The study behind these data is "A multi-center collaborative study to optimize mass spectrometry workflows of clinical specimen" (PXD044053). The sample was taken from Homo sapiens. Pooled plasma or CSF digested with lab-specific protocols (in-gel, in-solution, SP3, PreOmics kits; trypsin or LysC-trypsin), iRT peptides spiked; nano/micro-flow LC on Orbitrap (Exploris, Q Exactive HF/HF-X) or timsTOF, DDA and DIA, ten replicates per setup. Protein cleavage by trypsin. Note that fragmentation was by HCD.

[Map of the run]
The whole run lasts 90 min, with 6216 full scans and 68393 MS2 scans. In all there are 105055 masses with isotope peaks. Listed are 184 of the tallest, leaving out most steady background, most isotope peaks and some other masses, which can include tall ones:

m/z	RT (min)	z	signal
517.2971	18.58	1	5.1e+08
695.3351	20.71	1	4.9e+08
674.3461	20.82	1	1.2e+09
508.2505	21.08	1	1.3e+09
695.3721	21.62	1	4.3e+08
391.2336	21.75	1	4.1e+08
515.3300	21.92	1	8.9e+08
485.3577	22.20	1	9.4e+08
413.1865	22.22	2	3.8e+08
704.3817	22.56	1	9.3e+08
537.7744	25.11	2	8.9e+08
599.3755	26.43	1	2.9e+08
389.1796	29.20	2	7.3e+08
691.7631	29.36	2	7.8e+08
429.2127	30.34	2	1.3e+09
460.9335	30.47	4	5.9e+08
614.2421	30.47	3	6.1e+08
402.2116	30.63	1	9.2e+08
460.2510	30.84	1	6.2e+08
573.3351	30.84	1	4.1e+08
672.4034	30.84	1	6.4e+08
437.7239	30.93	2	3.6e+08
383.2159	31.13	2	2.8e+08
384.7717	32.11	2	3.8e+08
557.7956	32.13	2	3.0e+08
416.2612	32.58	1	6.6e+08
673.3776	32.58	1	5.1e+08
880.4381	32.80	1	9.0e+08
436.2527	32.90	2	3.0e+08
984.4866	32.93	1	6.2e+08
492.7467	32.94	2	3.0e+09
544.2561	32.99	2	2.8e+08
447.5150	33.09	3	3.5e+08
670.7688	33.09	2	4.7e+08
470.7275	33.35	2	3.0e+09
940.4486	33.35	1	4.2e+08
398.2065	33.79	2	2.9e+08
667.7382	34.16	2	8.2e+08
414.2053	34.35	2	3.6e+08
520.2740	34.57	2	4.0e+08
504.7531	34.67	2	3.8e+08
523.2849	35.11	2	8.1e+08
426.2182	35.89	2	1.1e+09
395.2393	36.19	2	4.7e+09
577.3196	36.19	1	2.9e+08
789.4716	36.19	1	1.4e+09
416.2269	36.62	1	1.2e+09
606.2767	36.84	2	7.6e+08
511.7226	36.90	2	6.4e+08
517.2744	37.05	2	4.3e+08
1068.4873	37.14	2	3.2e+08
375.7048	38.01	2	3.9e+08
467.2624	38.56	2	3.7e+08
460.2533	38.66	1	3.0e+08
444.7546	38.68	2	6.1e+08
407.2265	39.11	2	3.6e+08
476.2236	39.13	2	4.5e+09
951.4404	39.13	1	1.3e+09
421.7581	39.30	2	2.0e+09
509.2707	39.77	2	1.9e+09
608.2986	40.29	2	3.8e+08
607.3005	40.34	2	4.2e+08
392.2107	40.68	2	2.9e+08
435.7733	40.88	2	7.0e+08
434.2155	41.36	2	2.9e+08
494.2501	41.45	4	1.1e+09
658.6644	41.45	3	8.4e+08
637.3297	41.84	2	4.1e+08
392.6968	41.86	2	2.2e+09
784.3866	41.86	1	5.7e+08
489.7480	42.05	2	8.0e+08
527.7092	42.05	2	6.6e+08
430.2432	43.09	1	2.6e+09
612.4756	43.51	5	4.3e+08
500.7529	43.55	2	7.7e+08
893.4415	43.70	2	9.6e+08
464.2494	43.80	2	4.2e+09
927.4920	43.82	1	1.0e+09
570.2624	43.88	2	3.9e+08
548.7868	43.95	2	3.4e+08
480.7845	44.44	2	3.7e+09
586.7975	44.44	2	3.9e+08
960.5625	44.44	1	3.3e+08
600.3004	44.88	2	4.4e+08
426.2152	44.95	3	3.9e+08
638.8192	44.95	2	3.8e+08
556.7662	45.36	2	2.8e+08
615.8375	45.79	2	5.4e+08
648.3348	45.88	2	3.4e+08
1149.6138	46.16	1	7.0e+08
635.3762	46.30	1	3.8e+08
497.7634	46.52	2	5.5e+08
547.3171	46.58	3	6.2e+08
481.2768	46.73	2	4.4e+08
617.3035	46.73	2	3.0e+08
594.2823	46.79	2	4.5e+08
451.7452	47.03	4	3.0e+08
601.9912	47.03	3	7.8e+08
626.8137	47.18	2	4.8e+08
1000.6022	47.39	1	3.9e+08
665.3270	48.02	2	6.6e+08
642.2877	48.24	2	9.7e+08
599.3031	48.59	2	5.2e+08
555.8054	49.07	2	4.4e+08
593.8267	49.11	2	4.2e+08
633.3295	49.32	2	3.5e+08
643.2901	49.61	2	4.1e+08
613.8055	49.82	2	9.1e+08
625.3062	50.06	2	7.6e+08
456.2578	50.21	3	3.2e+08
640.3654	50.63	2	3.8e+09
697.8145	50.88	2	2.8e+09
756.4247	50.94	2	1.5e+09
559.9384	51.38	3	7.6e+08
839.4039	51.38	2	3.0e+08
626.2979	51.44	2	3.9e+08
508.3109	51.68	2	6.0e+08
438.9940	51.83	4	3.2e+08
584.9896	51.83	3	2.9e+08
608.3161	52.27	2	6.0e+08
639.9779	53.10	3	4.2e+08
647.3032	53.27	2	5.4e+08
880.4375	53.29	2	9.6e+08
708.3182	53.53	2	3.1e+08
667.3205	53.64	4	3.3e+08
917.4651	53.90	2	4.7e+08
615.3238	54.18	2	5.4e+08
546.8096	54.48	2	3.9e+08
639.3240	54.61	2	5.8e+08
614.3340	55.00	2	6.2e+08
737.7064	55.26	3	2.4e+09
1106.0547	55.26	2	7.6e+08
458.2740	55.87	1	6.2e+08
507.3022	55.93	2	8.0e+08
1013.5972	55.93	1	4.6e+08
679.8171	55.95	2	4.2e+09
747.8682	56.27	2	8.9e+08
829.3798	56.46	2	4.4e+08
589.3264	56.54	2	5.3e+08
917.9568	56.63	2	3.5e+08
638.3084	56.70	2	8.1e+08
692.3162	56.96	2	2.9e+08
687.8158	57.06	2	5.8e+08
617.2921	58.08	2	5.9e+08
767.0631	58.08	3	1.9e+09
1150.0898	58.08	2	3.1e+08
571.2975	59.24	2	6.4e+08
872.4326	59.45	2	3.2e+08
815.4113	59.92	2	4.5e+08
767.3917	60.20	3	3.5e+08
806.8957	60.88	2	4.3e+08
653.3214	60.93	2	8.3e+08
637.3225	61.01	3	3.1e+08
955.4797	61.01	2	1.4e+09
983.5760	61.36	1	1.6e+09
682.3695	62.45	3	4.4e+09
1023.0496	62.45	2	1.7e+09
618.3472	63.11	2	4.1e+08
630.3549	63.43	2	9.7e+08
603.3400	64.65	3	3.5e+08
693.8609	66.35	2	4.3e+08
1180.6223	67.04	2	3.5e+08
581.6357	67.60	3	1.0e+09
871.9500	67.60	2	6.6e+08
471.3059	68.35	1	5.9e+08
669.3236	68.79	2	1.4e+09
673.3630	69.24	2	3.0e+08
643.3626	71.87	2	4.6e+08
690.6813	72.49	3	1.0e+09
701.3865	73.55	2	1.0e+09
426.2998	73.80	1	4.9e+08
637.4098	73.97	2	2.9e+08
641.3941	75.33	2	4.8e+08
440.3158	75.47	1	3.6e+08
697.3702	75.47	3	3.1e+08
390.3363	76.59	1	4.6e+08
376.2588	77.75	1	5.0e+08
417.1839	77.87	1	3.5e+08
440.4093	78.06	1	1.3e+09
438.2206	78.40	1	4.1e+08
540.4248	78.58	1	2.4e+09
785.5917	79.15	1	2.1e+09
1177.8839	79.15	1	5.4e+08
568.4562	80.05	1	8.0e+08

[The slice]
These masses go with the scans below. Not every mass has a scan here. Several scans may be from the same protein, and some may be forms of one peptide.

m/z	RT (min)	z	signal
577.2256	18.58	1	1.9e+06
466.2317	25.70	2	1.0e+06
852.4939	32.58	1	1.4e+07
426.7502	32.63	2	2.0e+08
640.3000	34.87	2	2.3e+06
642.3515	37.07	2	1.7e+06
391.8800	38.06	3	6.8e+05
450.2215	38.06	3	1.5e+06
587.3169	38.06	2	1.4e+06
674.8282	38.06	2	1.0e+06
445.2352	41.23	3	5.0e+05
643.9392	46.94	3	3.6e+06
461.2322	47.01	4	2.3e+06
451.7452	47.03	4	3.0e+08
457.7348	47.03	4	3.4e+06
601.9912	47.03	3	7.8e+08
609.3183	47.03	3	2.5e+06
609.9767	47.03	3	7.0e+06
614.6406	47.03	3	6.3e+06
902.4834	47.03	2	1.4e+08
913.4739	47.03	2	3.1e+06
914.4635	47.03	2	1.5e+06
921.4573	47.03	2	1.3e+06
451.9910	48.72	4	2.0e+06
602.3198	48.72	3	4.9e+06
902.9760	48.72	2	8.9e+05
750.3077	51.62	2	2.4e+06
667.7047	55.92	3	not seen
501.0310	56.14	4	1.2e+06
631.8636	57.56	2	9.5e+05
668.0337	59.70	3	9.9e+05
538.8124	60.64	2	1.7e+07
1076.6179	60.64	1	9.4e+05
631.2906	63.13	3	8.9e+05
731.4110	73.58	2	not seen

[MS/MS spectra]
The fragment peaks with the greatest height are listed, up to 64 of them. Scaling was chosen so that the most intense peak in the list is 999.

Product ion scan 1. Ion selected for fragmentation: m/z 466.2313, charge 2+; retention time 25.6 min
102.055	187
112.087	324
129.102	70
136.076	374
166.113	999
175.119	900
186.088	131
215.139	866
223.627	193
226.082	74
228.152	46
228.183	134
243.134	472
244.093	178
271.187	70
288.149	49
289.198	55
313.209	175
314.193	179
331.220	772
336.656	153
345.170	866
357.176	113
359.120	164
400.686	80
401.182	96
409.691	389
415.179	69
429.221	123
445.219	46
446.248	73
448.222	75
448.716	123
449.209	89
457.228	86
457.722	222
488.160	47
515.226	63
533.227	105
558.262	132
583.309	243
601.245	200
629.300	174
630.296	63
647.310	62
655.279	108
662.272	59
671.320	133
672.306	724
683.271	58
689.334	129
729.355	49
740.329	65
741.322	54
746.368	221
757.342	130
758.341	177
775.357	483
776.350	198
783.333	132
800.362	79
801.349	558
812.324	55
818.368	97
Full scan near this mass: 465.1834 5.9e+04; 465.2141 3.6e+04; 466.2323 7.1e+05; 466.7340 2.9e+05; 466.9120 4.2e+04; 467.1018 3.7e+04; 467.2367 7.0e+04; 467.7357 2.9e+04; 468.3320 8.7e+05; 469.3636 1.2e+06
Best hit: LENEDRR
How sure: 0.99
Other contenders: none
Peak labels:
m/z 175.119: y1
m/z 331.220: y2
m/z 446.248: y3
m/z 288.149: y4 2+
m/z 689.334: y5
m/z 345.170: y5 2+
m/z 818.368: y6
m/z 409.691: y6 2+
m/z 243.134: b2
m/z 357.176: b3
m/z 601.245: b5
m/z 757.342: b6
m/z 313.209: y2-H2O
m/z 314.193: y2-NH3
m/z 429.221: y3-NH3
m/z 558.262: y4-NH3
m/z 671.320: y5-H2O
m/z 672.306: y5-NH3
m/z 336.656: y5-NH3 2+
m/z 800.362: y6-H2O
m/z 801.349: y6-NH3
m/z 400.686: y6-H2O 2+
m/z 401.182: y6-NH3 2+
m/z 740.329: b6-NH3
m/z 215.139: a2
m/z 729.355: a6
m/z 457.228: precursor-H2O 2+
m/z 457.722: precursor-NH3 2+
m/z 226.082: int EN-H2O
m/z 244.093: int EN
m/z 359.120: int NED
m/z 488.160: int ENED
m/z 102.055: imm(E)
m/z 112.087: imm(R-NH3)

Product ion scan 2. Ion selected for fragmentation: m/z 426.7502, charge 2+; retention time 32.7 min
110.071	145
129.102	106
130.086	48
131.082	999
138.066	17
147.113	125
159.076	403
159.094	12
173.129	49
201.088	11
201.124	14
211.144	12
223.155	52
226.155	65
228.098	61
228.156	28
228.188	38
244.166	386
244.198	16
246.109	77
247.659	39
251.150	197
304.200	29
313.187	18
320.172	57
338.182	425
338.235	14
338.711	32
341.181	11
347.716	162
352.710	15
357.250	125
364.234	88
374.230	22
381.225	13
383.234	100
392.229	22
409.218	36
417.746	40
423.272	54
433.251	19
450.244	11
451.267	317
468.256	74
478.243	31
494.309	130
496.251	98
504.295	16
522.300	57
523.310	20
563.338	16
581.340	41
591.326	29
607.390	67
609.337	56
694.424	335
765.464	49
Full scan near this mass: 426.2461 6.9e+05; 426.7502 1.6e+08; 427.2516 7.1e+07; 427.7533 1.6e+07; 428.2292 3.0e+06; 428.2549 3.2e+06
Best hit: SASLHLPK
How sure: 0.99
Other contenders: none
Peak labels:
m/z 147.113: y1
m/z 244.166: y2
m/z 357.250: y3
m/z 494.309: y4
m/z 247.659: y4 2+
m/z 607.390: y5
m/z 304.200: y5 2+
m/z 694.424: y6
m/z 347.716: y6 2+
m/z 765.464: y7
m/z 383.234: y7 2+
m/z 159.076: b2
m/z 246.109: b3
m/z 496.251: b5
m/z 609.337: b6
m/z 129.102: y1-H2O
m/z 130.086: y1-NH3
m/z 226.155: y2-H2O
m/z 338.711: y6-H2O 2+
m/z 374.230: y7-H2O 2+
m/z 228.098: b3-H2O
m/z 341.181: b4-H2O
m/z 478.243: b5-H2O
m/z 591.326: b6-H2O
m/z 131.082: a2
m/z 468.256: a5
m/z 581.340: a6
m/z 417.746: precursor-H2O 2+
m/z 173.129: int SL-CO
m/z 201.124: int SL
m/z 211.144: int LP
m/z 223.155: int LH-CO
m/z 251.150: int LH
m/z 320.172: int SLH-H2O
m/z 338.182: int SLH
m/z 364.234: int LHL
m/z 409.218: int ASLH
m/z 451.267: int SLHL
m/z 110.071: imm(H)

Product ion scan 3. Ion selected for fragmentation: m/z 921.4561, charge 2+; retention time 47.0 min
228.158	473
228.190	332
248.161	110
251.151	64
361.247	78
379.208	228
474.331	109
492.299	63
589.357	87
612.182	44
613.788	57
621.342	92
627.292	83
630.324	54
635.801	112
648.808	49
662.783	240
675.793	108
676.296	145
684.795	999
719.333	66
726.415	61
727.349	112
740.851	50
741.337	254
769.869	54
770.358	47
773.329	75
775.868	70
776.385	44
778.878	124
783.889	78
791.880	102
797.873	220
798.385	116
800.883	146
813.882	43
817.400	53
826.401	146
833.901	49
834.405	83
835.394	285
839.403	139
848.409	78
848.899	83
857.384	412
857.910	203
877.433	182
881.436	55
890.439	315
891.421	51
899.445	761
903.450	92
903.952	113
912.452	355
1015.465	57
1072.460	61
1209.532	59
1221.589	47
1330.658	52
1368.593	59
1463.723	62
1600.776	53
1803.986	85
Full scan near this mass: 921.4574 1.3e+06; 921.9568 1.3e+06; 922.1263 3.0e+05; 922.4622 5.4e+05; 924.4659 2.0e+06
Best hit: LQHLENELTHDIITK with a calcium ion in place of two protons (+37.947 Da) (unlocalised)
How sure: 0.90
Other contenders: none
Peak labels:
m/z 248.161: y2
m/z 361.247: y3
m/z 474.331: y4
m/z 589.357: y5
m/z 726.415: y6
m/z 1221.589: y10
m/z 1463.723: y12
m/z 1600.776: y13
m/z 800.883: y13 2+
m/z 379.208: b3
m/z 492.299: b4
m/z 621.342: b5
m/z 1015.465: b8
m/z 627.292: b10 2+
m/z 1368.593: b11
m/z 684.795: b11 2+
m/z 741.337: b12 2+
m/z 797.873: b13 2+
m/z 848.409: b14 2+
m/z 791.880: y13-H2O 2+
m/z 675.793: b11-H2O 2+
m/z 676.296: b11-NH3 2+
m/z 839.403: b14-H2O 2+
m/z 912.452: precursor-H2O 2+
m/z 251.151: int HL

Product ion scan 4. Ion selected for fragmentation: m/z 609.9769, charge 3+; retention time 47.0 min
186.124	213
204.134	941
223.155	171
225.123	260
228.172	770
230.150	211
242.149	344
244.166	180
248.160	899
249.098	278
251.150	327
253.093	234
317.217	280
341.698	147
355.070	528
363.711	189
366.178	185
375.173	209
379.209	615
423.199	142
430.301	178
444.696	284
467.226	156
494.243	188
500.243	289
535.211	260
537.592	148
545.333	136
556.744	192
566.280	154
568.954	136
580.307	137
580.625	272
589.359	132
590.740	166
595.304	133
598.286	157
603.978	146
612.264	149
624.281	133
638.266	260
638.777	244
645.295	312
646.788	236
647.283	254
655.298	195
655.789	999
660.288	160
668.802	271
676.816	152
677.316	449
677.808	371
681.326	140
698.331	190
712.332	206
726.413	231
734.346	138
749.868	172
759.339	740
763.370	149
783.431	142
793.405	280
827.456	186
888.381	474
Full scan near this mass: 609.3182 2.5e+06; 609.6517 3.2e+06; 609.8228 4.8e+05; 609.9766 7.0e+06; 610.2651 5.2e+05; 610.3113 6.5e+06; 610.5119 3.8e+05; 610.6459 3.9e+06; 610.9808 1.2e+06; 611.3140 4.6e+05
Against scan 3, the neutral mass is about 13.99 Da lighter. Shared peaks include scan 3's b3, y2, y5 and y6. Shifted by that mass, divided by the ion's charge: scan 3's b11 2+ to 677.808, b12 2+ to 734.346.
Best hit: LQHLENELTHDIITK + an aluminium ion in place of three protons (+23.958 Da) (site open)
How sure: 0.90
Other contenders: none
Peak labels:
m/z 248.160: y2
m/z 589.359: y5
m/z 726.413: y6
m/z 363.711: y6 2+
m/z 827.456: y7
m/z 242.149: b2
m/z 379.209: b3
m/z 645.295: b5
m/z 759.339: b6
m/z 888.381: b7
m/z 444.696: b7 2+
m/z 677.808: b11 2+
m/z 734.346: b12 2+
m/z 230.150: y2-H2O
m/z 225.123: b2-NH3
m/z 668.802: b11-H2O 2+
m/z 603.978: precursor-H2O 3+
m/z 366.178: int HDI
m/z 467.226: int LTHD

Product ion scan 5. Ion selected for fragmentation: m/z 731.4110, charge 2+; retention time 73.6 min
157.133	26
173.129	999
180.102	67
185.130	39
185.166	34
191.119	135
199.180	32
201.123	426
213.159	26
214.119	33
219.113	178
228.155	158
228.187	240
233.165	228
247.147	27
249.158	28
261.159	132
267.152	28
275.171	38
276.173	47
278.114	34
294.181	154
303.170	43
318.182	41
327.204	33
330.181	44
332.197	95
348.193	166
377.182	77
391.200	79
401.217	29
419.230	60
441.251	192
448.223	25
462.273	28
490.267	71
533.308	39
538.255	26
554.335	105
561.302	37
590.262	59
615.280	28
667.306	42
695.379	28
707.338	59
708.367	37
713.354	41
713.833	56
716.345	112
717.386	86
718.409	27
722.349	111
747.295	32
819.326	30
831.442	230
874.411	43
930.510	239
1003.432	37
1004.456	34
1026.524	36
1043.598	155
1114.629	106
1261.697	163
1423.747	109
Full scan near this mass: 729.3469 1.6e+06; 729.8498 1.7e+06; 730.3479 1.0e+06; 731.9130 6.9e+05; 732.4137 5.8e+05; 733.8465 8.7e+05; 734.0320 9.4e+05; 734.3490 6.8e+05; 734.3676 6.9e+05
Best hit: TVFALVNYIFFK
How sure: 0.99
Other contenders: none
Peak labels:
m/z 294.181: y2
m/z 441.251: y3
m/z 554.335: y4
m/z 831.442: y6
m/z 930.510: y7
m/z 1043.598: y8
m/z 1114.629: y9
m/z 1261.697: y10
m/z 201.123: b2
m/z 348.193: b3
m/z 419.230: b4
m/z 276.173: y2-H2O
m/z 330.181: b3-H2O
m/z 401.217: b4-H2O
m/z 173.129: a2
m/z 157.133: int AL-CO
m/z 185.130: int AL
m/z 185.166: int LV-CO
m/z 191.119: int FA-CO
m/z 213.159: int LV
m/z 214.119: int VN
m/z 219.113: int FA
m/z 233.165: int IF-CO
m/z 247.147: int VF
m/z 261.159: int IF
m/z 278.114: int NY
m/z 318.182: int VFA
m/z 327.204: int LVN
m/z 332.197: int FAL
m/z 377.182: int VNY
m/z 391.200: int NYI
m/z 490.267: int LVNY

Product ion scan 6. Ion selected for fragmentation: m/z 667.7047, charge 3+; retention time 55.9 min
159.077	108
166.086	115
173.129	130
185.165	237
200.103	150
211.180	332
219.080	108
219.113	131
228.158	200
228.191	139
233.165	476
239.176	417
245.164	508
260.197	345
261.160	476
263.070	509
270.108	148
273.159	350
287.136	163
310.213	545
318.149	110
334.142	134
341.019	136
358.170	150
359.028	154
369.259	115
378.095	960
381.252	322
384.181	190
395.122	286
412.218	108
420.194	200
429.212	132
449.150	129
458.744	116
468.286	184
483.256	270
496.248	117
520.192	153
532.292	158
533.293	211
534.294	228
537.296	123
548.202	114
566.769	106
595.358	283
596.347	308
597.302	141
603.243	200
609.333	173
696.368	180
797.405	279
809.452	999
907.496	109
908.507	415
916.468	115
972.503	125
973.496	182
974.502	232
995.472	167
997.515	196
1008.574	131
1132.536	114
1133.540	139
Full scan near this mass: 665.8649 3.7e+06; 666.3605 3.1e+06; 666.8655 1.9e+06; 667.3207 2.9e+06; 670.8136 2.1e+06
Best hit: SASLHLPK(+57.02)LSITGTYDLK
How sure: 0.40
Other contenders: none
Peak labels:
m/z 260.197: y2
m/z 696.368: y6
m/z 797.405: y7
m/z 997.515: y9
m/z 159.077: b2
m/z 496.248: b5
m/z 609.333: b6

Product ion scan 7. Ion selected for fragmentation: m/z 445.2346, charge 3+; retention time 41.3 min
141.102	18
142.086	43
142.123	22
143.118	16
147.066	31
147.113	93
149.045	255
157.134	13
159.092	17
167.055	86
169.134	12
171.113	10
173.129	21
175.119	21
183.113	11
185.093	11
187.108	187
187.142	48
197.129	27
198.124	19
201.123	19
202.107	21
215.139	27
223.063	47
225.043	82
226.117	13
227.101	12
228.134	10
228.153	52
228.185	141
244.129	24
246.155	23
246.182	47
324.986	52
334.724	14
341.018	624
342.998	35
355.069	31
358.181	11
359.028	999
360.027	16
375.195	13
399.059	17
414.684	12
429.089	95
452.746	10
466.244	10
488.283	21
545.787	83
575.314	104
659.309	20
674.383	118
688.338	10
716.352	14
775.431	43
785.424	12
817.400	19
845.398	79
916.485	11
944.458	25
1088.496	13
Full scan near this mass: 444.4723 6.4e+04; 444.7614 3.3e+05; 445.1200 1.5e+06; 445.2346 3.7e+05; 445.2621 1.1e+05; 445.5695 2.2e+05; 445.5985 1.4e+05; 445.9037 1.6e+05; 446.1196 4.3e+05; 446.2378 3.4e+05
Best hit: GK(+58.01)WERPFEVK
How sure: 0.40
Other contenders: none
Peak labels:
m/z 147.113: y1
m/z 246.182: y2
m/z 775.431: y6
m/z 452.746: y7 2+
m/z 545.787: y8 2+
m/z 244.129: b2
m/z 358.181: b5 2+
m/z 1088.496: b8
m/z 226.117: b2-H2O
m/z 227.101: b2-NH3
m/z 159.092: imm(W)

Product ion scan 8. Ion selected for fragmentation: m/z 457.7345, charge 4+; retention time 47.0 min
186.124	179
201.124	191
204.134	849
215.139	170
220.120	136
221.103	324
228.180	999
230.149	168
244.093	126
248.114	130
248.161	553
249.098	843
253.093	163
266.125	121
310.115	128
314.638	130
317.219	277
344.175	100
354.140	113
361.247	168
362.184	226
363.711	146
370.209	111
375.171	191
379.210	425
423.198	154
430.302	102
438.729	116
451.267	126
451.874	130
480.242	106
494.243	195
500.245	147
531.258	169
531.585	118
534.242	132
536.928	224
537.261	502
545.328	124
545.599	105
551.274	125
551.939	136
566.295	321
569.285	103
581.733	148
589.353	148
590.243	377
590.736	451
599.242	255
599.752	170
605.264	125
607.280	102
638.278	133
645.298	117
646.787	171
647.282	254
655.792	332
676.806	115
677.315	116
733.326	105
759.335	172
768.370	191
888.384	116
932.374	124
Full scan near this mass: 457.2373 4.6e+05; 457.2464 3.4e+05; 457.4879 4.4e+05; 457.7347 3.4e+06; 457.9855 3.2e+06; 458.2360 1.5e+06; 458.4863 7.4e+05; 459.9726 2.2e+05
Same neutral mass as scan 4, in a different charge state and at about the same time. The peaks in common include that scan's b3, b5, b6, b7, y2, y5 and y6 2+.
Best hit: LQHLENELTHDIITK + an aluminium ion in place of three protons (+23.958 Da) (site open)
How sure: 0.90
Other contenders: none
Peak labels:
m/z 248.161: y2
m/z 361.247: y3
m/z 589.353: y5
m/z 363.711: y6 2+
m/z 379.210: b3
m/z 645.298: b5
m/z 759.335: b6
m/z 888.384: b7
m/z 230.149: y2-H2O
m/z 362.184: b3-NH3
m/z 314.638: b5-NH3 2+

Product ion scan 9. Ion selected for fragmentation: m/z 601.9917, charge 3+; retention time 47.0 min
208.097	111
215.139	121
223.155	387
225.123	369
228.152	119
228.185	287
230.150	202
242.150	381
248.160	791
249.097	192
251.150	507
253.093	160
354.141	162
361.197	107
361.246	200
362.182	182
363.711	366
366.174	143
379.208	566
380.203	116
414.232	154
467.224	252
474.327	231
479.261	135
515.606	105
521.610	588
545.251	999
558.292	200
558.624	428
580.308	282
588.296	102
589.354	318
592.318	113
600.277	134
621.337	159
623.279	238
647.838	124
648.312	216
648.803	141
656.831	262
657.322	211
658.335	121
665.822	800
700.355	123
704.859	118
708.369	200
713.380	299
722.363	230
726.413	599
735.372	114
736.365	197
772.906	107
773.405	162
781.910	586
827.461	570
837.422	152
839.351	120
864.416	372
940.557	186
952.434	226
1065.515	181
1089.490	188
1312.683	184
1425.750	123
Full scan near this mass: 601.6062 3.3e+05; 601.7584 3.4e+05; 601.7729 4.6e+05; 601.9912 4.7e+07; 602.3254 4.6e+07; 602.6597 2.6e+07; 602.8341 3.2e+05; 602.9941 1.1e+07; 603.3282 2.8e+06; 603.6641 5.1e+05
Relative to scan 4, this peptide measures about 23.96 Da lighter. The peaks in common include that scan's b2, b3, y2, y5, y6, y6 2+ and y7. Moved by the same mass, divided by the ion's charge: that scan's b5 to 621.337, b6 to 735.372, b7 to 864.416, b11 2+ to 665.822, b12 2+ to 722.363.
Best hit: LQHLENELTHDIITK
How sure: 0.99
Other contenders: none
Peak labels:
m/z 248.160: y2
m/z 361.246: y3
m/z 474.327: y4
m/z 589.354: y5
m/z 726.413: y6
m/z 363.711: y6 2+
m/z 827.461: y7
m/z 414.232: y7 2+
m/z 592.318: y10 2+
m/z 1312.683: y11
m/z 656.831: y11 2+
m/z 1425.750: y12
m/z 713.380: y12 2+
m/z 781.910: y13 2+
m/z 521.610: y13 3+
m/z 242.150: b2
m/z 379.208: b3
m/z 621.337: b5
m/z 735.372: b6
m/z 864.416: b7
m/z 665.822: b11 2+
m/z 722.363: b12 2+
m/z 230.150: y2-H2O
m/z 647.838: y11-H2O 2+
m/z 704.859: y12-NH3 2+
m/z 772.906: y13-H2O 2+
m/z 773.405: y13-NH3 2+
m/z 837.422: y14-NH3 2+
m/z 225.123: b2-NH3
m/z 361.197: b3-H2O
m/z 362.182: b3-NH3
m/z 215.139: int LT
m/z 223.155: int HL-CO
m/z 251.150: int HL
m/z 253.093: int HD
m/z 354.141: int THD
m/z 366.174: int HDI
m/z 467.224: int LTHD
m/z 479.261: int HDII

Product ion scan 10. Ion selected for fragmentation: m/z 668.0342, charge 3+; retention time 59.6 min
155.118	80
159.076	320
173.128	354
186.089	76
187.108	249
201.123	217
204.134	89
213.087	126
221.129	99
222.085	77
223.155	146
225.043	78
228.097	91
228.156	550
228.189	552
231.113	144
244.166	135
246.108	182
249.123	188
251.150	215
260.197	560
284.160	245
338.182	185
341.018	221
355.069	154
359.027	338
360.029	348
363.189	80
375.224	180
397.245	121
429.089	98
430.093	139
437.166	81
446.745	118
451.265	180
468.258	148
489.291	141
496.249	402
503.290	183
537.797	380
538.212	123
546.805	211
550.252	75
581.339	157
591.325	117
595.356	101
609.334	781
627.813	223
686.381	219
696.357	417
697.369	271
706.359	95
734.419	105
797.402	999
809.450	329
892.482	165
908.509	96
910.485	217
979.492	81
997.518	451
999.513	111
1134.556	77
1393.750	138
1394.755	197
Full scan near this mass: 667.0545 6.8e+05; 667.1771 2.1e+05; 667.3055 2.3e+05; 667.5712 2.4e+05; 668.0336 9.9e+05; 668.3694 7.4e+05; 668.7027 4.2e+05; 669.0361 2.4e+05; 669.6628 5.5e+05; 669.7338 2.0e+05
Against scan 2, this peptide measures about 1149.59 Da heavier. Recurring here: that scan's b2, b3, b5 and b6. Shifted by that mass: that scan's y2 to 1393.750 (y12 here).
Best hit: SASLHLPK(+58.01)LSITGTYDLK
How sure: 0.75
Other contenders: none
Peak labels:
m/z 260.197: y2
m/z 375.224: y3
m/z 696.357: y6
m/z 797.402: y7
m/z 910.485: y8
m/z 997.518: y9
m/z 1393.750: y12
m/z 159.076: b2
m/z 246.108: b3
m/z 496.249: b5
m/z 609.334: b6
m/z 892.482: b8
m/z 446.745: b8 2+
m/z 503.290: b9 2+
m/z 546.805: b10 2+
m/z 228.097: b3-H2O
m/z 591.325: b6-H2O
m/z 537.797: b10-H2O 2+
m/z 468.258: a5
m/z 581.339: a6
m/z 173.128: int SL-CO
m/z 201.123: int SL
m/z 223.155: int LH-CO
m/z 251.150: int LH
m/z 284.160: int PK(+58.01)
m/z 338.182: int SLH
m/z 397.245: int LPK(+58.01)
m/z 437.166: int GTYD
m/z 451.265: int SLHL
m/z 1394.755: y12 isotope

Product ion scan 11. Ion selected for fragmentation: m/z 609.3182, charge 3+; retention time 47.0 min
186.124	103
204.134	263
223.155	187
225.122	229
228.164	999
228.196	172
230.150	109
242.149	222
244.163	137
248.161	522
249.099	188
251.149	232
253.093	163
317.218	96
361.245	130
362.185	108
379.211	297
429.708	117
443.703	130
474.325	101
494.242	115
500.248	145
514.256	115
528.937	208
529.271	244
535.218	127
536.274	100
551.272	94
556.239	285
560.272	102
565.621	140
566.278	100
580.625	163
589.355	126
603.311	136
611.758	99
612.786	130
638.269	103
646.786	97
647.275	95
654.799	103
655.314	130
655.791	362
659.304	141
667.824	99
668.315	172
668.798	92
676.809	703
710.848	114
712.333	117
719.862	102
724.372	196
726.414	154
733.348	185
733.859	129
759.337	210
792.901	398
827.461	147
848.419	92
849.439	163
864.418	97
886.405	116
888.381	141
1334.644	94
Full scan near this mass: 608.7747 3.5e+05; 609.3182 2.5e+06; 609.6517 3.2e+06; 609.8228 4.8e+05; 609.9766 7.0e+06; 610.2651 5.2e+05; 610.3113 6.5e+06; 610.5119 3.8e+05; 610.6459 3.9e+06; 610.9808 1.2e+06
Compared with scan 9, the neutral mass is about 21.98 Da heavier. The peaks in common include scan 9's b2, b3, y2, y3, y4, y5, y6 and y7. Shifted by that mass, divided by the ion's charge: scan 9's b7 to 886.405, b11 2+ to 676.809, b12 2+ to 733.348, y10 2+ to 603.311, y11 to 1334.644.
Best hit: LQHLENELTHDIITK, carrying a sodium ion in place of a proton (+21.982 Da) at an undetermined site
How sure: 0.90
Other contenders: none
Peak labels:
m/z 248.161: y2
m/z 361.245: y3
m/z 474.325: y4
m/z 589.355: y5
m/z 726.414: y6
m/z 827.461: y7
m/z 603.311: y10 2+
m/z 1334.644: y11
m/z 667.824: y11 2+
m/z 724.372: y12 2+
m/z 792.901: y13 2+
m/z 528.937: y13 3+
m/z 242.149: b2
m/z 379.211: b3
m/z 886.405: b7
m/z 443.703: b7 2+
m/z 500.248: b8 2+
m/z 676.809: b11 2+
m/z 733.348: b12 2+
m/z 230.150: y2-H2O
m/z 848.419: y14-NH3 2+
m/z 225.122: b2-NH3
m/z 362.185: b3-NH3
m/z 529.271: y13 3+ isotope

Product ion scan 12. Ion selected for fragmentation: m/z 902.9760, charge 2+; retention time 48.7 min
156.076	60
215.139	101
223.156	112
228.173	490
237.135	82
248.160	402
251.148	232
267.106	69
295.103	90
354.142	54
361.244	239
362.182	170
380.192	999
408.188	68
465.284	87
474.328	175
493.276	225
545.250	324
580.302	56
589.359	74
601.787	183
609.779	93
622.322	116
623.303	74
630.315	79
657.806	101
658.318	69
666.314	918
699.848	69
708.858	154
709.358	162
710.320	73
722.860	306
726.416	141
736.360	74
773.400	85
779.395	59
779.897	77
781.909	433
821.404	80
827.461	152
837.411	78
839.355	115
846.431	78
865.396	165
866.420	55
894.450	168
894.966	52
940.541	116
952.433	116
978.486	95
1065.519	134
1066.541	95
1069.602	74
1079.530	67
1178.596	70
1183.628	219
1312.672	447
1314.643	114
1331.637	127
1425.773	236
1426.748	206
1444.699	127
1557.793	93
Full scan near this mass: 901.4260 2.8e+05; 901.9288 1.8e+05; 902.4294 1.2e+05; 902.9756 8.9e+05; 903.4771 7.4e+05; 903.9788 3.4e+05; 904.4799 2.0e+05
Against scan 9, this peptide measures about 0.98 Da heavier. Recurring here: that scan's y3, y4, y5, y6, y7, y11, y12 and y13 2+. Moved by the same mass, divided by the ion's charge: scan 9's b3 to 380.192, b5 to 622.322, b6 to 736.360, b7 to 865.396, b11 2+ to 666.314.
Best hit: LQ(+0.98)HLENELTHDIITK
How sure: 0.99
Other contenders: none
Peak labels:
m/z 248.160: y2
m/z 361.244: y3
m/z 474.328: y4
m/z 589.359: y5
m/z 726.416: y6
m/z 827.461: y7
m/z 940.541: y8
m/z 1069.602: y9
m/z 1183.628: y10
m/z 1312.672: y11
m/z 1425.773: y12
m/z 781.909: y13 2+
m/z 846.431: y14 2+
m/z 380.192: b3
m/z 493.276: b4
m/z 622.322: b5
m/z 736.360: b6
m/z 865.396: b7
m/z 978.486: b8
m/z 1079.530: b9
m/z 1331.637: b11
m/z 666.314: b11 2+
m/z 1444.699: b12
m/z 722.860: b12 2+
m/z 1557.793: b13
m/z 779.395: b13 2+
m/z 773.400: y13-NH3 2+
m/z 362.182: b3-H2O
m/z 657.806: b11-NH3 2+
m/z 821.404: b14-NH3 2+
m/z 215.139: a2
m/z 465.284: a4
m/z 837.411: a7
m/z 894.450: precursor-NH3 2+
m/z 223.156: int HL-CO
m/z 251.148: int HL
m/z 267.106: int Q(+0.98)H
m/z 354.142: int THD
m/z 779.897: b13 2+ isotope

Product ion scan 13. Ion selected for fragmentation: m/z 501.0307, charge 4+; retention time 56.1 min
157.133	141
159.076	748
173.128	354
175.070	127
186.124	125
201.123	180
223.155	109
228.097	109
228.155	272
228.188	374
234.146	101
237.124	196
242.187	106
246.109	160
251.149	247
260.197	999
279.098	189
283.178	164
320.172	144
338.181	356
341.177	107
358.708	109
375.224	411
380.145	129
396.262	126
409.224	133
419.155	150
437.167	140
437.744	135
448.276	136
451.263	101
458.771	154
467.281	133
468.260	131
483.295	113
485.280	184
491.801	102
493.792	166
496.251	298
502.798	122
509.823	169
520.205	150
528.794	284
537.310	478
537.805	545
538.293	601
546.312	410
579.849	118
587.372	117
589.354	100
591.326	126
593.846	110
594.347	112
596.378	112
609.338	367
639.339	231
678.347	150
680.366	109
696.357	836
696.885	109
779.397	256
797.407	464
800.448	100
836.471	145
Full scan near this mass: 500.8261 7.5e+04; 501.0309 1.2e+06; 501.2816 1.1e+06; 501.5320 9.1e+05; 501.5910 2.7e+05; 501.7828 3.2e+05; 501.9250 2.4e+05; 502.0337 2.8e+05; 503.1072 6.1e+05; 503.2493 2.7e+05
Against scan 2, the neutral mass is about 1148.61 Da heavier. Shared peaks include that scan's b2, b3, b5 and b6.
Best hit: SASLHLPK(+57.02)LSITGTYDLK
How sure: 0.70
Other contenders: none
Peak labels:
m/z 260.197: y2
m/z 375.224: y3
m/z 538.293: y4
m/z 639.339: y5
m/z 320.172: y5 2+
m/z 696.357: y6
m/z 797.407: y7
m/z 696.885: y12 2+
m/z 159.076: b2
m/z 246.109: b3
m/z 496.251: b5
m/z 609.338: b6
m/z 502.798: b9 2+
m/z 546.312: b10 2+
m/z 242.187: y2-H2O
m/z 678.347: y6-H2O
m/z 779.397: y7-H2O
m/z 228.097: b3-H2O
m/z 591.326: b6-H2O
m/z 437.744: b8-NH3 2+
m/z 493.792: b9-H2O 2+
m/z 537.310: b10-H2O 2+
m/z 537.805: b10-NH3 2+
m/z 593.846: b11-H2O 2+
m/z 594.347: b11-NH3 2+
m/z 468.260: a5
m/z 173.128: int SL-CO
m/z 201.123: int SL
m/z 223.155: int LH-CO
m/z 251.149: int LH
m/z 279.098: int YD
m/z 283.178: int PK(+57.02)
m/z 338.181: int SLH
m/z 380.145: int TYD
m/z 396.262: int LPK(+57.02)
m/z 437.167: int GTYD
m/z 451.263: int SLHL
m/z 483.295: int PK(+57.02)LS
m/z 596.378: int PK(+57.02)LSI

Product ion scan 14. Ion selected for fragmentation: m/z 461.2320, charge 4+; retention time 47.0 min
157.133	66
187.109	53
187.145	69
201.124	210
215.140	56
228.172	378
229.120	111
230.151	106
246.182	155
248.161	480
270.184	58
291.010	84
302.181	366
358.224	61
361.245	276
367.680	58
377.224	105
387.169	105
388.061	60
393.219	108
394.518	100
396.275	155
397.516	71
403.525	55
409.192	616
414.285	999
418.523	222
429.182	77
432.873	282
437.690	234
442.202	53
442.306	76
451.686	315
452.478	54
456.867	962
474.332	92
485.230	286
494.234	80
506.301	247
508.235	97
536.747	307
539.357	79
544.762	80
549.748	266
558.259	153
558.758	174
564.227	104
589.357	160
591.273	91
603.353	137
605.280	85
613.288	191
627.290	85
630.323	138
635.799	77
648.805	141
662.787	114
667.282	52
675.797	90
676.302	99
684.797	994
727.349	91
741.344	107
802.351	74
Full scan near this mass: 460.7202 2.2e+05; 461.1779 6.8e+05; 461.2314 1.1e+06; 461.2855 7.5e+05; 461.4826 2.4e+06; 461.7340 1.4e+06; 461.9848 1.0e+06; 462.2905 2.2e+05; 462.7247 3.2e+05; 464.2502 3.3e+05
Same neutral mass as scan 3, in a different charge state and at about the same time. A modification may sit on another residue here, which would move the fragments between the two sites. Shared peaks include scan 3's b10 2+, b11 2+, b12 2+, y2, y3, y4 and y5.
Best hit: LQHLENELTHDIITK plus a calcium ion in place of two protons (+37.947 Da), site not determined
How sure: 0.90
Other contenders: none
Peak labels:
m/z 248.161: y2
m/z 361.245: y3
m/z 474.332: y4
m/z 589.357: y5
m/z 387.169: b6 2+
m/z 451.686: b7 2+
m/z 508.235: b8 2+
m/z 558.758: b9 2+
m/z 627.290: b10 2+
m/z 418.523: b10 3+
m/z 684.797: b11 2+
m/z 456.867: b11 3+
m/z 741.344: b12 2+
m/z 230.151: y2-H2O
m/z 549.748: b9-H2O 2+
m/z 675.797: b11-H2O 2+
m/z 676.302: b11-H2O 2+ isotope

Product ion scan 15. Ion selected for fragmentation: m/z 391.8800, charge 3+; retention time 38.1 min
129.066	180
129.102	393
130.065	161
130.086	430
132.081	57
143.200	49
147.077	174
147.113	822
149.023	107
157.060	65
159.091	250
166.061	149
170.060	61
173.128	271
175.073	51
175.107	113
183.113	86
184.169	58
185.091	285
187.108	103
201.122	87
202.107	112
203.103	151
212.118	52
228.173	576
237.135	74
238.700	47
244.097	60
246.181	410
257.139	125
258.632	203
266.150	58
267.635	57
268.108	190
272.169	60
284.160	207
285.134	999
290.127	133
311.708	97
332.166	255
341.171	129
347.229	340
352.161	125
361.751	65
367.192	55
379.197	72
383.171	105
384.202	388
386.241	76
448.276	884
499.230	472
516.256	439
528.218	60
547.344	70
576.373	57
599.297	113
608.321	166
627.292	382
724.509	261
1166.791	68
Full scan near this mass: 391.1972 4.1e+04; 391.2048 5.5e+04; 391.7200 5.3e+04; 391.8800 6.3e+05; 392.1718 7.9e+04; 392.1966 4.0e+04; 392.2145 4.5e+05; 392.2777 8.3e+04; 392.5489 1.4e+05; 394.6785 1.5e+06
Best hit: FHVDQVTTVK
How sure: 0.99
Other contenders: none
Peak labels:
m/z 147.113: y1
m/z 246.181: y2
m/z 347.229: y3
m/z 448.276: y4
m/z 547.344: y5
m/z 285.134: b2
m/z 384.202: b3
m/z 499.230: b4
m/z 627.292: b5
m/z 129.102: y1-H2O
m/z 130.086: y1-NH3
m/z 228.173: y2-H2O
m/z 257.139: a2
m/z 599.297: a5
m/z 173.128: int VT-CO
m/z 175.107: int TT-CO
m/z 183.113: int VT-H2O
m/z 185.091: int TT-H2O
m/z 201.122: int VT
m/z 203.103: int TT
m/z 237.135: int HV
m/z 352.161: int HVD

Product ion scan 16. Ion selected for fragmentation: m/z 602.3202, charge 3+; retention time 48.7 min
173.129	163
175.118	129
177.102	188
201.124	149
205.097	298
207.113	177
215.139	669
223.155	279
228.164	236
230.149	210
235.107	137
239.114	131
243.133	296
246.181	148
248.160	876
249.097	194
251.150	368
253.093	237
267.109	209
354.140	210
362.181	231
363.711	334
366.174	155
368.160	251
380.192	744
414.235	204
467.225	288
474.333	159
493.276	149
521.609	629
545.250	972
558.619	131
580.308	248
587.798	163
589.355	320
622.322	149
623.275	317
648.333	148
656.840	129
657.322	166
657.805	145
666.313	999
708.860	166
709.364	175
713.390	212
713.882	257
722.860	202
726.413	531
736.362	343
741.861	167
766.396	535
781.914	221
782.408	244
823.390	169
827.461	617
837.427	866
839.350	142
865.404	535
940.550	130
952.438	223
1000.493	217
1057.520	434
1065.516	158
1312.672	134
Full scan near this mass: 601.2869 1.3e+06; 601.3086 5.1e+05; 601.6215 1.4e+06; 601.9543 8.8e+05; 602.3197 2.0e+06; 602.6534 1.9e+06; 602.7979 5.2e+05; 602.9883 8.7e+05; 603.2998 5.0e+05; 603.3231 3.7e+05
Same neutral mass as scan 12, at another charge and at about the same time. Shared peaks include that scan's y2, y4, y5, y6, y7, y8, y11 and y13 2+.
Best hit: LQ(+0.98)HLENELTHDIITK
How sure: 0.98
Other contenders: none
Peak labels:
m/z 248.160: y2
m/z 474.333: y4
m/z 589.355: y5
m/z 726.413: y6
m/z 363.711: y6 2+
m/z 827.461: y7
m/z 414.235: y7 2+
m/z 940.550: y8
m/z 1312.672: y11
m/z 656.840: y11 2+
m/z 781.914: y13 2+
m/z 521.609: y13 3+
m/z 243.133: b2
m/z 380.192: b3
m/z 493.276: b4
m/z 622.322: b5
m/z 736.362: b6
m/z 865.404: b7
m/z 666.313: b11 2+
m/z 722.860: b12 2+
m/z 230.149: y2-H2O
m/z 648.333: y11-NH3 2+
m/z 837.427: y14-H2O 2+
m/z 362.181: b3-H2O
m/z 657.805: b11-NH3 2+
m/z 215.139: a2
m/z 223.155: int HL-CO
m/z 239.114: int TH
m/z 251.150: int HL
m/z 253.093: int HD
m/z 267.109: int Q(+0.98)H
m/z 354.140: int THD
m/z 366.174: int HDI
m/z 467.225: int LTHD

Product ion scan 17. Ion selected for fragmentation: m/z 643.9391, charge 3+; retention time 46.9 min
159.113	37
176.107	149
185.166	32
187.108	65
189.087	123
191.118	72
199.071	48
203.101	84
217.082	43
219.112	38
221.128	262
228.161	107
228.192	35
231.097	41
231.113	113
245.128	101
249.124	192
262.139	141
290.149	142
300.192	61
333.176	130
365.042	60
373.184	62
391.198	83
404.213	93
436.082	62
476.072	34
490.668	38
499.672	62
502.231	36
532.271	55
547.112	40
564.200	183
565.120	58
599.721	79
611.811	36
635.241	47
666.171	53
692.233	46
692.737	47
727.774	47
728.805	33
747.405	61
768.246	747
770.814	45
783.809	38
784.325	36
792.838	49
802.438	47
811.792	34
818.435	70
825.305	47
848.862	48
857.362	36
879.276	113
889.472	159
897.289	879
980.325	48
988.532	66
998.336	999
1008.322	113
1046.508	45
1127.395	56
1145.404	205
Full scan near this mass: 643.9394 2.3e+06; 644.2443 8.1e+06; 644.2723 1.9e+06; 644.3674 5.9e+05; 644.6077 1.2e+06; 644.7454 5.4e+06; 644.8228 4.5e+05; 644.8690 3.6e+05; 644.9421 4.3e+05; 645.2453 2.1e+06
Best hit: no peptide assigned

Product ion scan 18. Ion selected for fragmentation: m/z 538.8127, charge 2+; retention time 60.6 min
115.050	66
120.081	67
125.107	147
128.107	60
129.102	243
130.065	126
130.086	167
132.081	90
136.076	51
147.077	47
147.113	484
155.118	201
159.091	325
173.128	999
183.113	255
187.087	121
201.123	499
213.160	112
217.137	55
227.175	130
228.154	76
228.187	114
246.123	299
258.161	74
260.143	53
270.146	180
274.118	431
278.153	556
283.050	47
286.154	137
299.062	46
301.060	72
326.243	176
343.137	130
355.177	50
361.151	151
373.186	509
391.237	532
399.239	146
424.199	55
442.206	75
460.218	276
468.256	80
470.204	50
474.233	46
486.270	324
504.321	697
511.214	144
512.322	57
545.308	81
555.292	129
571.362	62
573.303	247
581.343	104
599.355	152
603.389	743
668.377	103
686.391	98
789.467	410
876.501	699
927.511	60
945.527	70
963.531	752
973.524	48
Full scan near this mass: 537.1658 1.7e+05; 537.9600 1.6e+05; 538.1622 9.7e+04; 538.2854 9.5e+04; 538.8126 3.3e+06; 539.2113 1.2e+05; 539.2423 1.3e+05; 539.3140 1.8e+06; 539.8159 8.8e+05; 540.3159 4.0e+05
Best hit: LSSWVLLMK
How sure: 0.99
Other contenders: none
Peak labels:
m/z 147.113: y1
m/z 278.153: y2
m/z 391.237: y3
m/z 504.321: y4
m/z 603.389: y5
m/z 789.467: y6
m/z 876.501: y7
m/z 963.531: y8
m/z 201.123: b2
m/z 474.233: b4
m/z 573.303: b5
m/z 686.391: b6
m/z 129.102: y1-H2O
m/z 130.086: y1-NH3
m/z 260.143: y2-H2O
m/z 945.527: y8-H2O
m/z 183.113: b2-H2O
m/z 270.146: b3-H2O
m/z 555.292: b5-H2O
m/z 668.377: b6-H2O
m/z 173.128: a2
m/z 545.308: a5
m/z 213.160: int VL
m/z 227.175: int LL
m/z 246.123: int SW-CO
m/z 258.161: int WV-CO
m/z 274.118: int SW
m/z 286.154: int WV
m/z 326.243: int VLL
m/z 343.137: int SSW-H2O
m/z 355.177: int SWV-H2O
m/z 361.151: int SSW
m/z 373.186: int SWV
m/z 399.239: int WVL
m/z 460.218: int SSWV
m/z 486.270: int SWVL
m/z 512.322: int WVLL
m/z 159.091: imm(W)

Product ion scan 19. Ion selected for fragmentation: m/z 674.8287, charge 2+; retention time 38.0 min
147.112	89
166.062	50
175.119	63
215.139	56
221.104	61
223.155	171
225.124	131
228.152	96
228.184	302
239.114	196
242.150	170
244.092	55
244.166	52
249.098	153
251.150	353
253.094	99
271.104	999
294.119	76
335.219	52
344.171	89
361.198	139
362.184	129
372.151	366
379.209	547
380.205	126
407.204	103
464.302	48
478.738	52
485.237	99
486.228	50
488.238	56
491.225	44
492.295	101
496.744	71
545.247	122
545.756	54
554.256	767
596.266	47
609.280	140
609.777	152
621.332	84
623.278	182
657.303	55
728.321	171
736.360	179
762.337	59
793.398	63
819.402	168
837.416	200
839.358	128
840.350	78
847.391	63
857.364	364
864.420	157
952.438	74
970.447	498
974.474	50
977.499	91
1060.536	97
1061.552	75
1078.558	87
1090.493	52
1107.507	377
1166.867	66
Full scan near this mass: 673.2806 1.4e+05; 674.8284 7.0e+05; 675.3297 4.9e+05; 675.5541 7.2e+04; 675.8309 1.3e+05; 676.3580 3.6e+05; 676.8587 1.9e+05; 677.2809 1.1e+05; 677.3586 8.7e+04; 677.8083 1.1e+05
Relative to scan 9, this peptide measures about 455.31 Da lighter. The peaks in common include scan 9's b2, b3, b5 and b7. Moved by the same mass, divided by the ion's charge: that scan's y6 to 271.104 (y2 here), y7 to 372.151 (y3 here), y11 to 857.364 (y7 here), y12 to 970.447 (y8 here), y13 2+ to 554.256 (y9 2+ here).
Best hit: LQHLENELTHD
How sure: 0.99
Other contenders: none
Peak labels:
m/z 271.104: y2
m/z 372.151: y3
m/z 485.237: y4
m/z 728.321: y6
m/z 857.364: y7
m/z 970.447: y8
m/z 1107.507: y9
m/z 554.256: y9 2+
m/z 242.150: b2
m/z 379.209: b3
m/z 492.295: b4
m/z 621.332: b5
m/z 864.420: b7
m/z 977.499: b8
m/z 1078.558: b9
m/z 253.094: y2-H2O
m/z 596.266: y5-H2O
m/z 839.358: y7-H2O
m/z 952.438: y8-H2O
m/z 545.247: y9-H2O 2+
m/z 609.280: y10-H2O 2+
m/z 609.777: y10-NH3 2+
m/z 225.124: b2-NH3
m/z 361.198: b3-H2O
m/z 362.184: b3-NH3
m/z 847.391: b7-NH3
m/z 1060.536: b9-H2O
m/z 215.139: int LT
m/z 221.104: int TH-H2O
m/z 223.155: int HL-CO
m/z 239.114: int TH
m/z 244.092: int EN
m/z 251.150: int HL

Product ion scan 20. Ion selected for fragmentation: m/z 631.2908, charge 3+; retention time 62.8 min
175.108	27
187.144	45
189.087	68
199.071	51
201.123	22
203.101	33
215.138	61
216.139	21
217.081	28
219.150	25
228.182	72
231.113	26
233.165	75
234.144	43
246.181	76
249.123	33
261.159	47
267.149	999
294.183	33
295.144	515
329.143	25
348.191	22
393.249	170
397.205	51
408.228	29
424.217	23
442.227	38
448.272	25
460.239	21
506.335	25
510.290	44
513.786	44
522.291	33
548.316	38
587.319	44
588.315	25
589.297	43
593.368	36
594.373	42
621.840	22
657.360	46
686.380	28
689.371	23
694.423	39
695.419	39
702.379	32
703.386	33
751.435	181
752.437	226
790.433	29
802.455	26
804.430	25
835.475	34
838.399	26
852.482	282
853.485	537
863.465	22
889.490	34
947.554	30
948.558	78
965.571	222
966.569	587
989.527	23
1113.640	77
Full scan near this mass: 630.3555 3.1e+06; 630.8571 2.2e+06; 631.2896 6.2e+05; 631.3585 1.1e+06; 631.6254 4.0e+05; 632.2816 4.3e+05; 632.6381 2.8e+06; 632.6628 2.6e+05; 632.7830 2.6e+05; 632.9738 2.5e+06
Best hit: DTEEEDFHVDQVTTVK
How sure: 0.90
Other contenders: none
Peak labels:
m/z 246.181: y2
m/z 448.272: y4
m/z 790.433: y7
m/z 889.490: y8
m/z 513.786: y9 2+
m/z 587.319: y10 2+
m/z 838.399: y14 2+
m/z 217.081: b2
m/z 199.071: b2-H2O
m/z 189.087: a2

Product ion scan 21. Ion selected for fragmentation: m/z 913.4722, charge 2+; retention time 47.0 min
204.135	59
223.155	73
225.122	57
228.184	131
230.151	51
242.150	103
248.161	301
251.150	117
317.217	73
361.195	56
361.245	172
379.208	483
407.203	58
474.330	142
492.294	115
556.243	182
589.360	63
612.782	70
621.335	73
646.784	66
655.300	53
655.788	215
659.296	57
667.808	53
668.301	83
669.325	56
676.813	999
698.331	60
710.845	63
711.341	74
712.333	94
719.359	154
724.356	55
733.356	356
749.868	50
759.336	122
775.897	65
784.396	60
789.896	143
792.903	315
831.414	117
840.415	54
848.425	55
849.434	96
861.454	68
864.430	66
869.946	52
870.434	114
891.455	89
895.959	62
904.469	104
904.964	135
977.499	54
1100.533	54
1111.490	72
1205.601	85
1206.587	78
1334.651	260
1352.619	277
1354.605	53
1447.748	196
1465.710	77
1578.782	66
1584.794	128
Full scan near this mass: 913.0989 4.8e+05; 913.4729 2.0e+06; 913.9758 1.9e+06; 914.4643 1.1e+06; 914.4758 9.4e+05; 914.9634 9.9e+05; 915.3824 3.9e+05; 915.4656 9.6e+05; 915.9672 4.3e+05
The same neutral mass and time as scan 11, whose b12 2+, y2, y3, y4, y5, y11, y12 2+ and y13 2+ recur. So it is probably the same peptide, although on its own this scan gives no match.
Best hit: unidentified

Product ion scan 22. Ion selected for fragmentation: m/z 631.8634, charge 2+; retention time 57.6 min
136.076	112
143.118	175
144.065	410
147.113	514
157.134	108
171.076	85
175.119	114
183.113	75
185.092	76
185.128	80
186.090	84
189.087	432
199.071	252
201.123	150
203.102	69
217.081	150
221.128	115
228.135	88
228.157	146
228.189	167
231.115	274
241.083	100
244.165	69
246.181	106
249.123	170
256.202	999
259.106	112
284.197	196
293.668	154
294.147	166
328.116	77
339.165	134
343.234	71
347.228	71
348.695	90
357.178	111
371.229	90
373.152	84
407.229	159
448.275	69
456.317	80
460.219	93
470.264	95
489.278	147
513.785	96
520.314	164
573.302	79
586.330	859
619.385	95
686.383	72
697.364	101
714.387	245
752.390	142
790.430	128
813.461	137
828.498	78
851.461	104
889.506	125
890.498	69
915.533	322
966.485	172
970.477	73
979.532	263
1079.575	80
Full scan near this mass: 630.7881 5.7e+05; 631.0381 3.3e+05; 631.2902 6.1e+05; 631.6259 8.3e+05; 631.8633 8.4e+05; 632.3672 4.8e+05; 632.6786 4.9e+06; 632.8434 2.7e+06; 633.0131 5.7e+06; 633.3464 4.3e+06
Best hit: (+42.01)-KLSSWVLLM(+15.99)K
How sure: 0.55
Other contenders: K(+42.01)LSSWVLLM(+15.99)K [0.35]
The fragments leave the site open.
Peak labels (first sequence):
m/z 147.113: y1
m/z 294.147: y2
m/z 407.229: y3
m/z 520.314: y4
m/z 619.385: y5
m/z 979.532: y8
m/z 284.197: b2
m/z 371.229: b3
m/z 456.317: y4-CH4SO
m/z 828.498: y7-CH4SO
m/z 915.533: y8-CH4SO
m/z 143.118: a1
m/z 256.202: a2
m/z 343.234: a3
m/z 460.219: int SSWV

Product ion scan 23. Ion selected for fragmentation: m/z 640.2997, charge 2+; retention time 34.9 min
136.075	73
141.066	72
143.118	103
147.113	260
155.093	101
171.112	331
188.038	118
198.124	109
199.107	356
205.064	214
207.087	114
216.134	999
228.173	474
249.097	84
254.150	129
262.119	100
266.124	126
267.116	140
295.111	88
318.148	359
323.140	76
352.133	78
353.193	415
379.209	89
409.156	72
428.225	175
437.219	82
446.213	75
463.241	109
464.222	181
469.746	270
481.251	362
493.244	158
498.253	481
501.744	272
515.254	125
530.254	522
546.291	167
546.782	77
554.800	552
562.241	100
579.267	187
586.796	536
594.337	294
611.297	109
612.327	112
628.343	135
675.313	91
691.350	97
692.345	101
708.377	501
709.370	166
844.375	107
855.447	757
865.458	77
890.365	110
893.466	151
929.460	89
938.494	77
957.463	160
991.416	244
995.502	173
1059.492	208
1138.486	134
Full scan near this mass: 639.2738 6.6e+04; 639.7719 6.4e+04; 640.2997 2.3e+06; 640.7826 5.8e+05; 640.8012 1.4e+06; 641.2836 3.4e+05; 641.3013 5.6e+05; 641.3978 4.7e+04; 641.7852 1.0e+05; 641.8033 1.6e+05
Best hit: unidentified

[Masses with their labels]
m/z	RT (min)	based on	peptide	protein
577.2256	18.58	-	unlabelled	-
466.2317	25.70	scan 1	LENEDRR	SERPINA1
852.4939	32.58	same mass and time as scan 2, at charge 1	SASLHLPK	SERPINA1
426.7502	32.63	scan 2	SASLHLPK	SERPINA1
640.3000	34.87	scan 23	unlabelled	-
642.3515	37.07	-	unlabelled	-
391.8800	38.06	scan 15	FHVDQVTTVK	SERPINA1
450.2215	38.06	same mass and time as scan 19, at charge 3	LQHLENELTHD	SERPINA1
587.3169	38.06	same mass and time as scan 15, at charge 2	FHVDQVTTVK	SERPINA1
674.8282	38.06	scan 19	LQHLENELTHD	SERPINA1
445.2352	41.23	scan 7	GK(+58.01)WERPFEVK (only a guess)	SERPINA1, if the peptide is right
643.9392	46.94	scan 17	unlabelled	-
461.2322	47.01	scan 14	LQHLENELTHDIITK and a calcium ion in place of two protons (+37.947 Da), position not fixed by the fragments	SERPINA1
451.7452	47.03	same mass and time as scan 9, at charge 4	LQHLENELTHDIITK	SERPINA1
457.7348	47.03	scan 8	LQHLENELTHDIITK and an aluminium ion in place of three protons (+23.958 Da), position not fixed by the fragments	SERPINA1
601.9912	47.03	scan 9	LQHLENELTHDIITK	SERPINA1
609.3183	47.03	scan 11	LQHLENELTHDIITK with a sodium ion in place of a proton (+21.982 Da) (unlocalised)	SERPINA1
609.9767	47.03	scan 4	LQHLENELTHDIITK and an aluminium ion in place of three protons (+23.958 Da), position not fixed by the fragments	SERPINA1
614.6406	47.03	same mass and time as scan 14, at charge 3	LQHLENELTHDIITK plus a calcium ion in place of two protons (+37.947 Da), site not determined	SERPINA1
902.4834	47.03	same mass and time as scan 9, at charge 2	LQHLENELTHDIITK	SERPINA1
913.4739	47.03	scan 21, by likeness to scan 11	LQHLENELTHDIITK and a sodium ion in place of a proton (+21.982 Da), position not fixed by the fragments	SERPINA1
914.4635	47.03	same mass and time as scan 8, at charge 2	LQHLENELTHDIITK and an aluminium ion in place of three protons (+23.958 Da), position not fixed by the fragments	SERPINA1
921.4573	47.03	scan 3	LQHLENELTHDIITK with a calcium ion in place of two protons (+37.947 Da) (unlocalised)	SERPINA1
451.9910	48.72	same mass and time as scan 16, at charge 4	LQ(+0.98)HLENELTHDIITK	SERPINA1
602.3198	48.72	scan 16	LQ(+0.98)HLENELTHDIITK	SERPINA1
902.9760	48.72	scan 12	LQ(+0.98)HLENELTHDIITK	SERPINA1
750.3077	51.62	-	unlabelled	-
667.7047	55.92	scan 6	SASLHLPK(+57.02)LSITGTYDLK (only a guess)	SERPINA1, if the peptide is right
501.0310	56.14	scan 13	SASLHLPK(+57.02)LSITGTYDLK (uncertain)	SERPINA1, if the peptide is right
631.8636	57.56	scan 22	(+42.01)-KLSSWVLLM(+15.99)K (site uncertain)	SERPINA1
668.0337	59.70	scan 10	SASLHLPK(+58.01)LSITGTYDLK (uncertain)	SERPINA1, if the peptide is right
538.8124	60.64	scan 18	LSSWVLLMK	SERPINA1
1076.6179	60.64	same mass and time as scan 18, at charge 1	LSSWVLLMK	SERPINA1
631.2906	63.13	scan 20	DTEEEDFHVDQVTTVK	SERPINA1
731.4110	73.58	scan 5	TVFALVNYIFFK	SERPINA1

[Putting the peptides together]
- Scans 1, 2, 3, 4, 5, 8, 9, 11, 12, 14, 15, 16, 18, 19, 20 and 22: 9 peptides of Alpha-1-antitrypsin (SERPINA1, P01009). These scans cover residues 204-215, 226-241, 258-267, 284-298 and 300-314 of its 418 residues. Scans 6, 7, 10 and 13 may belong here too.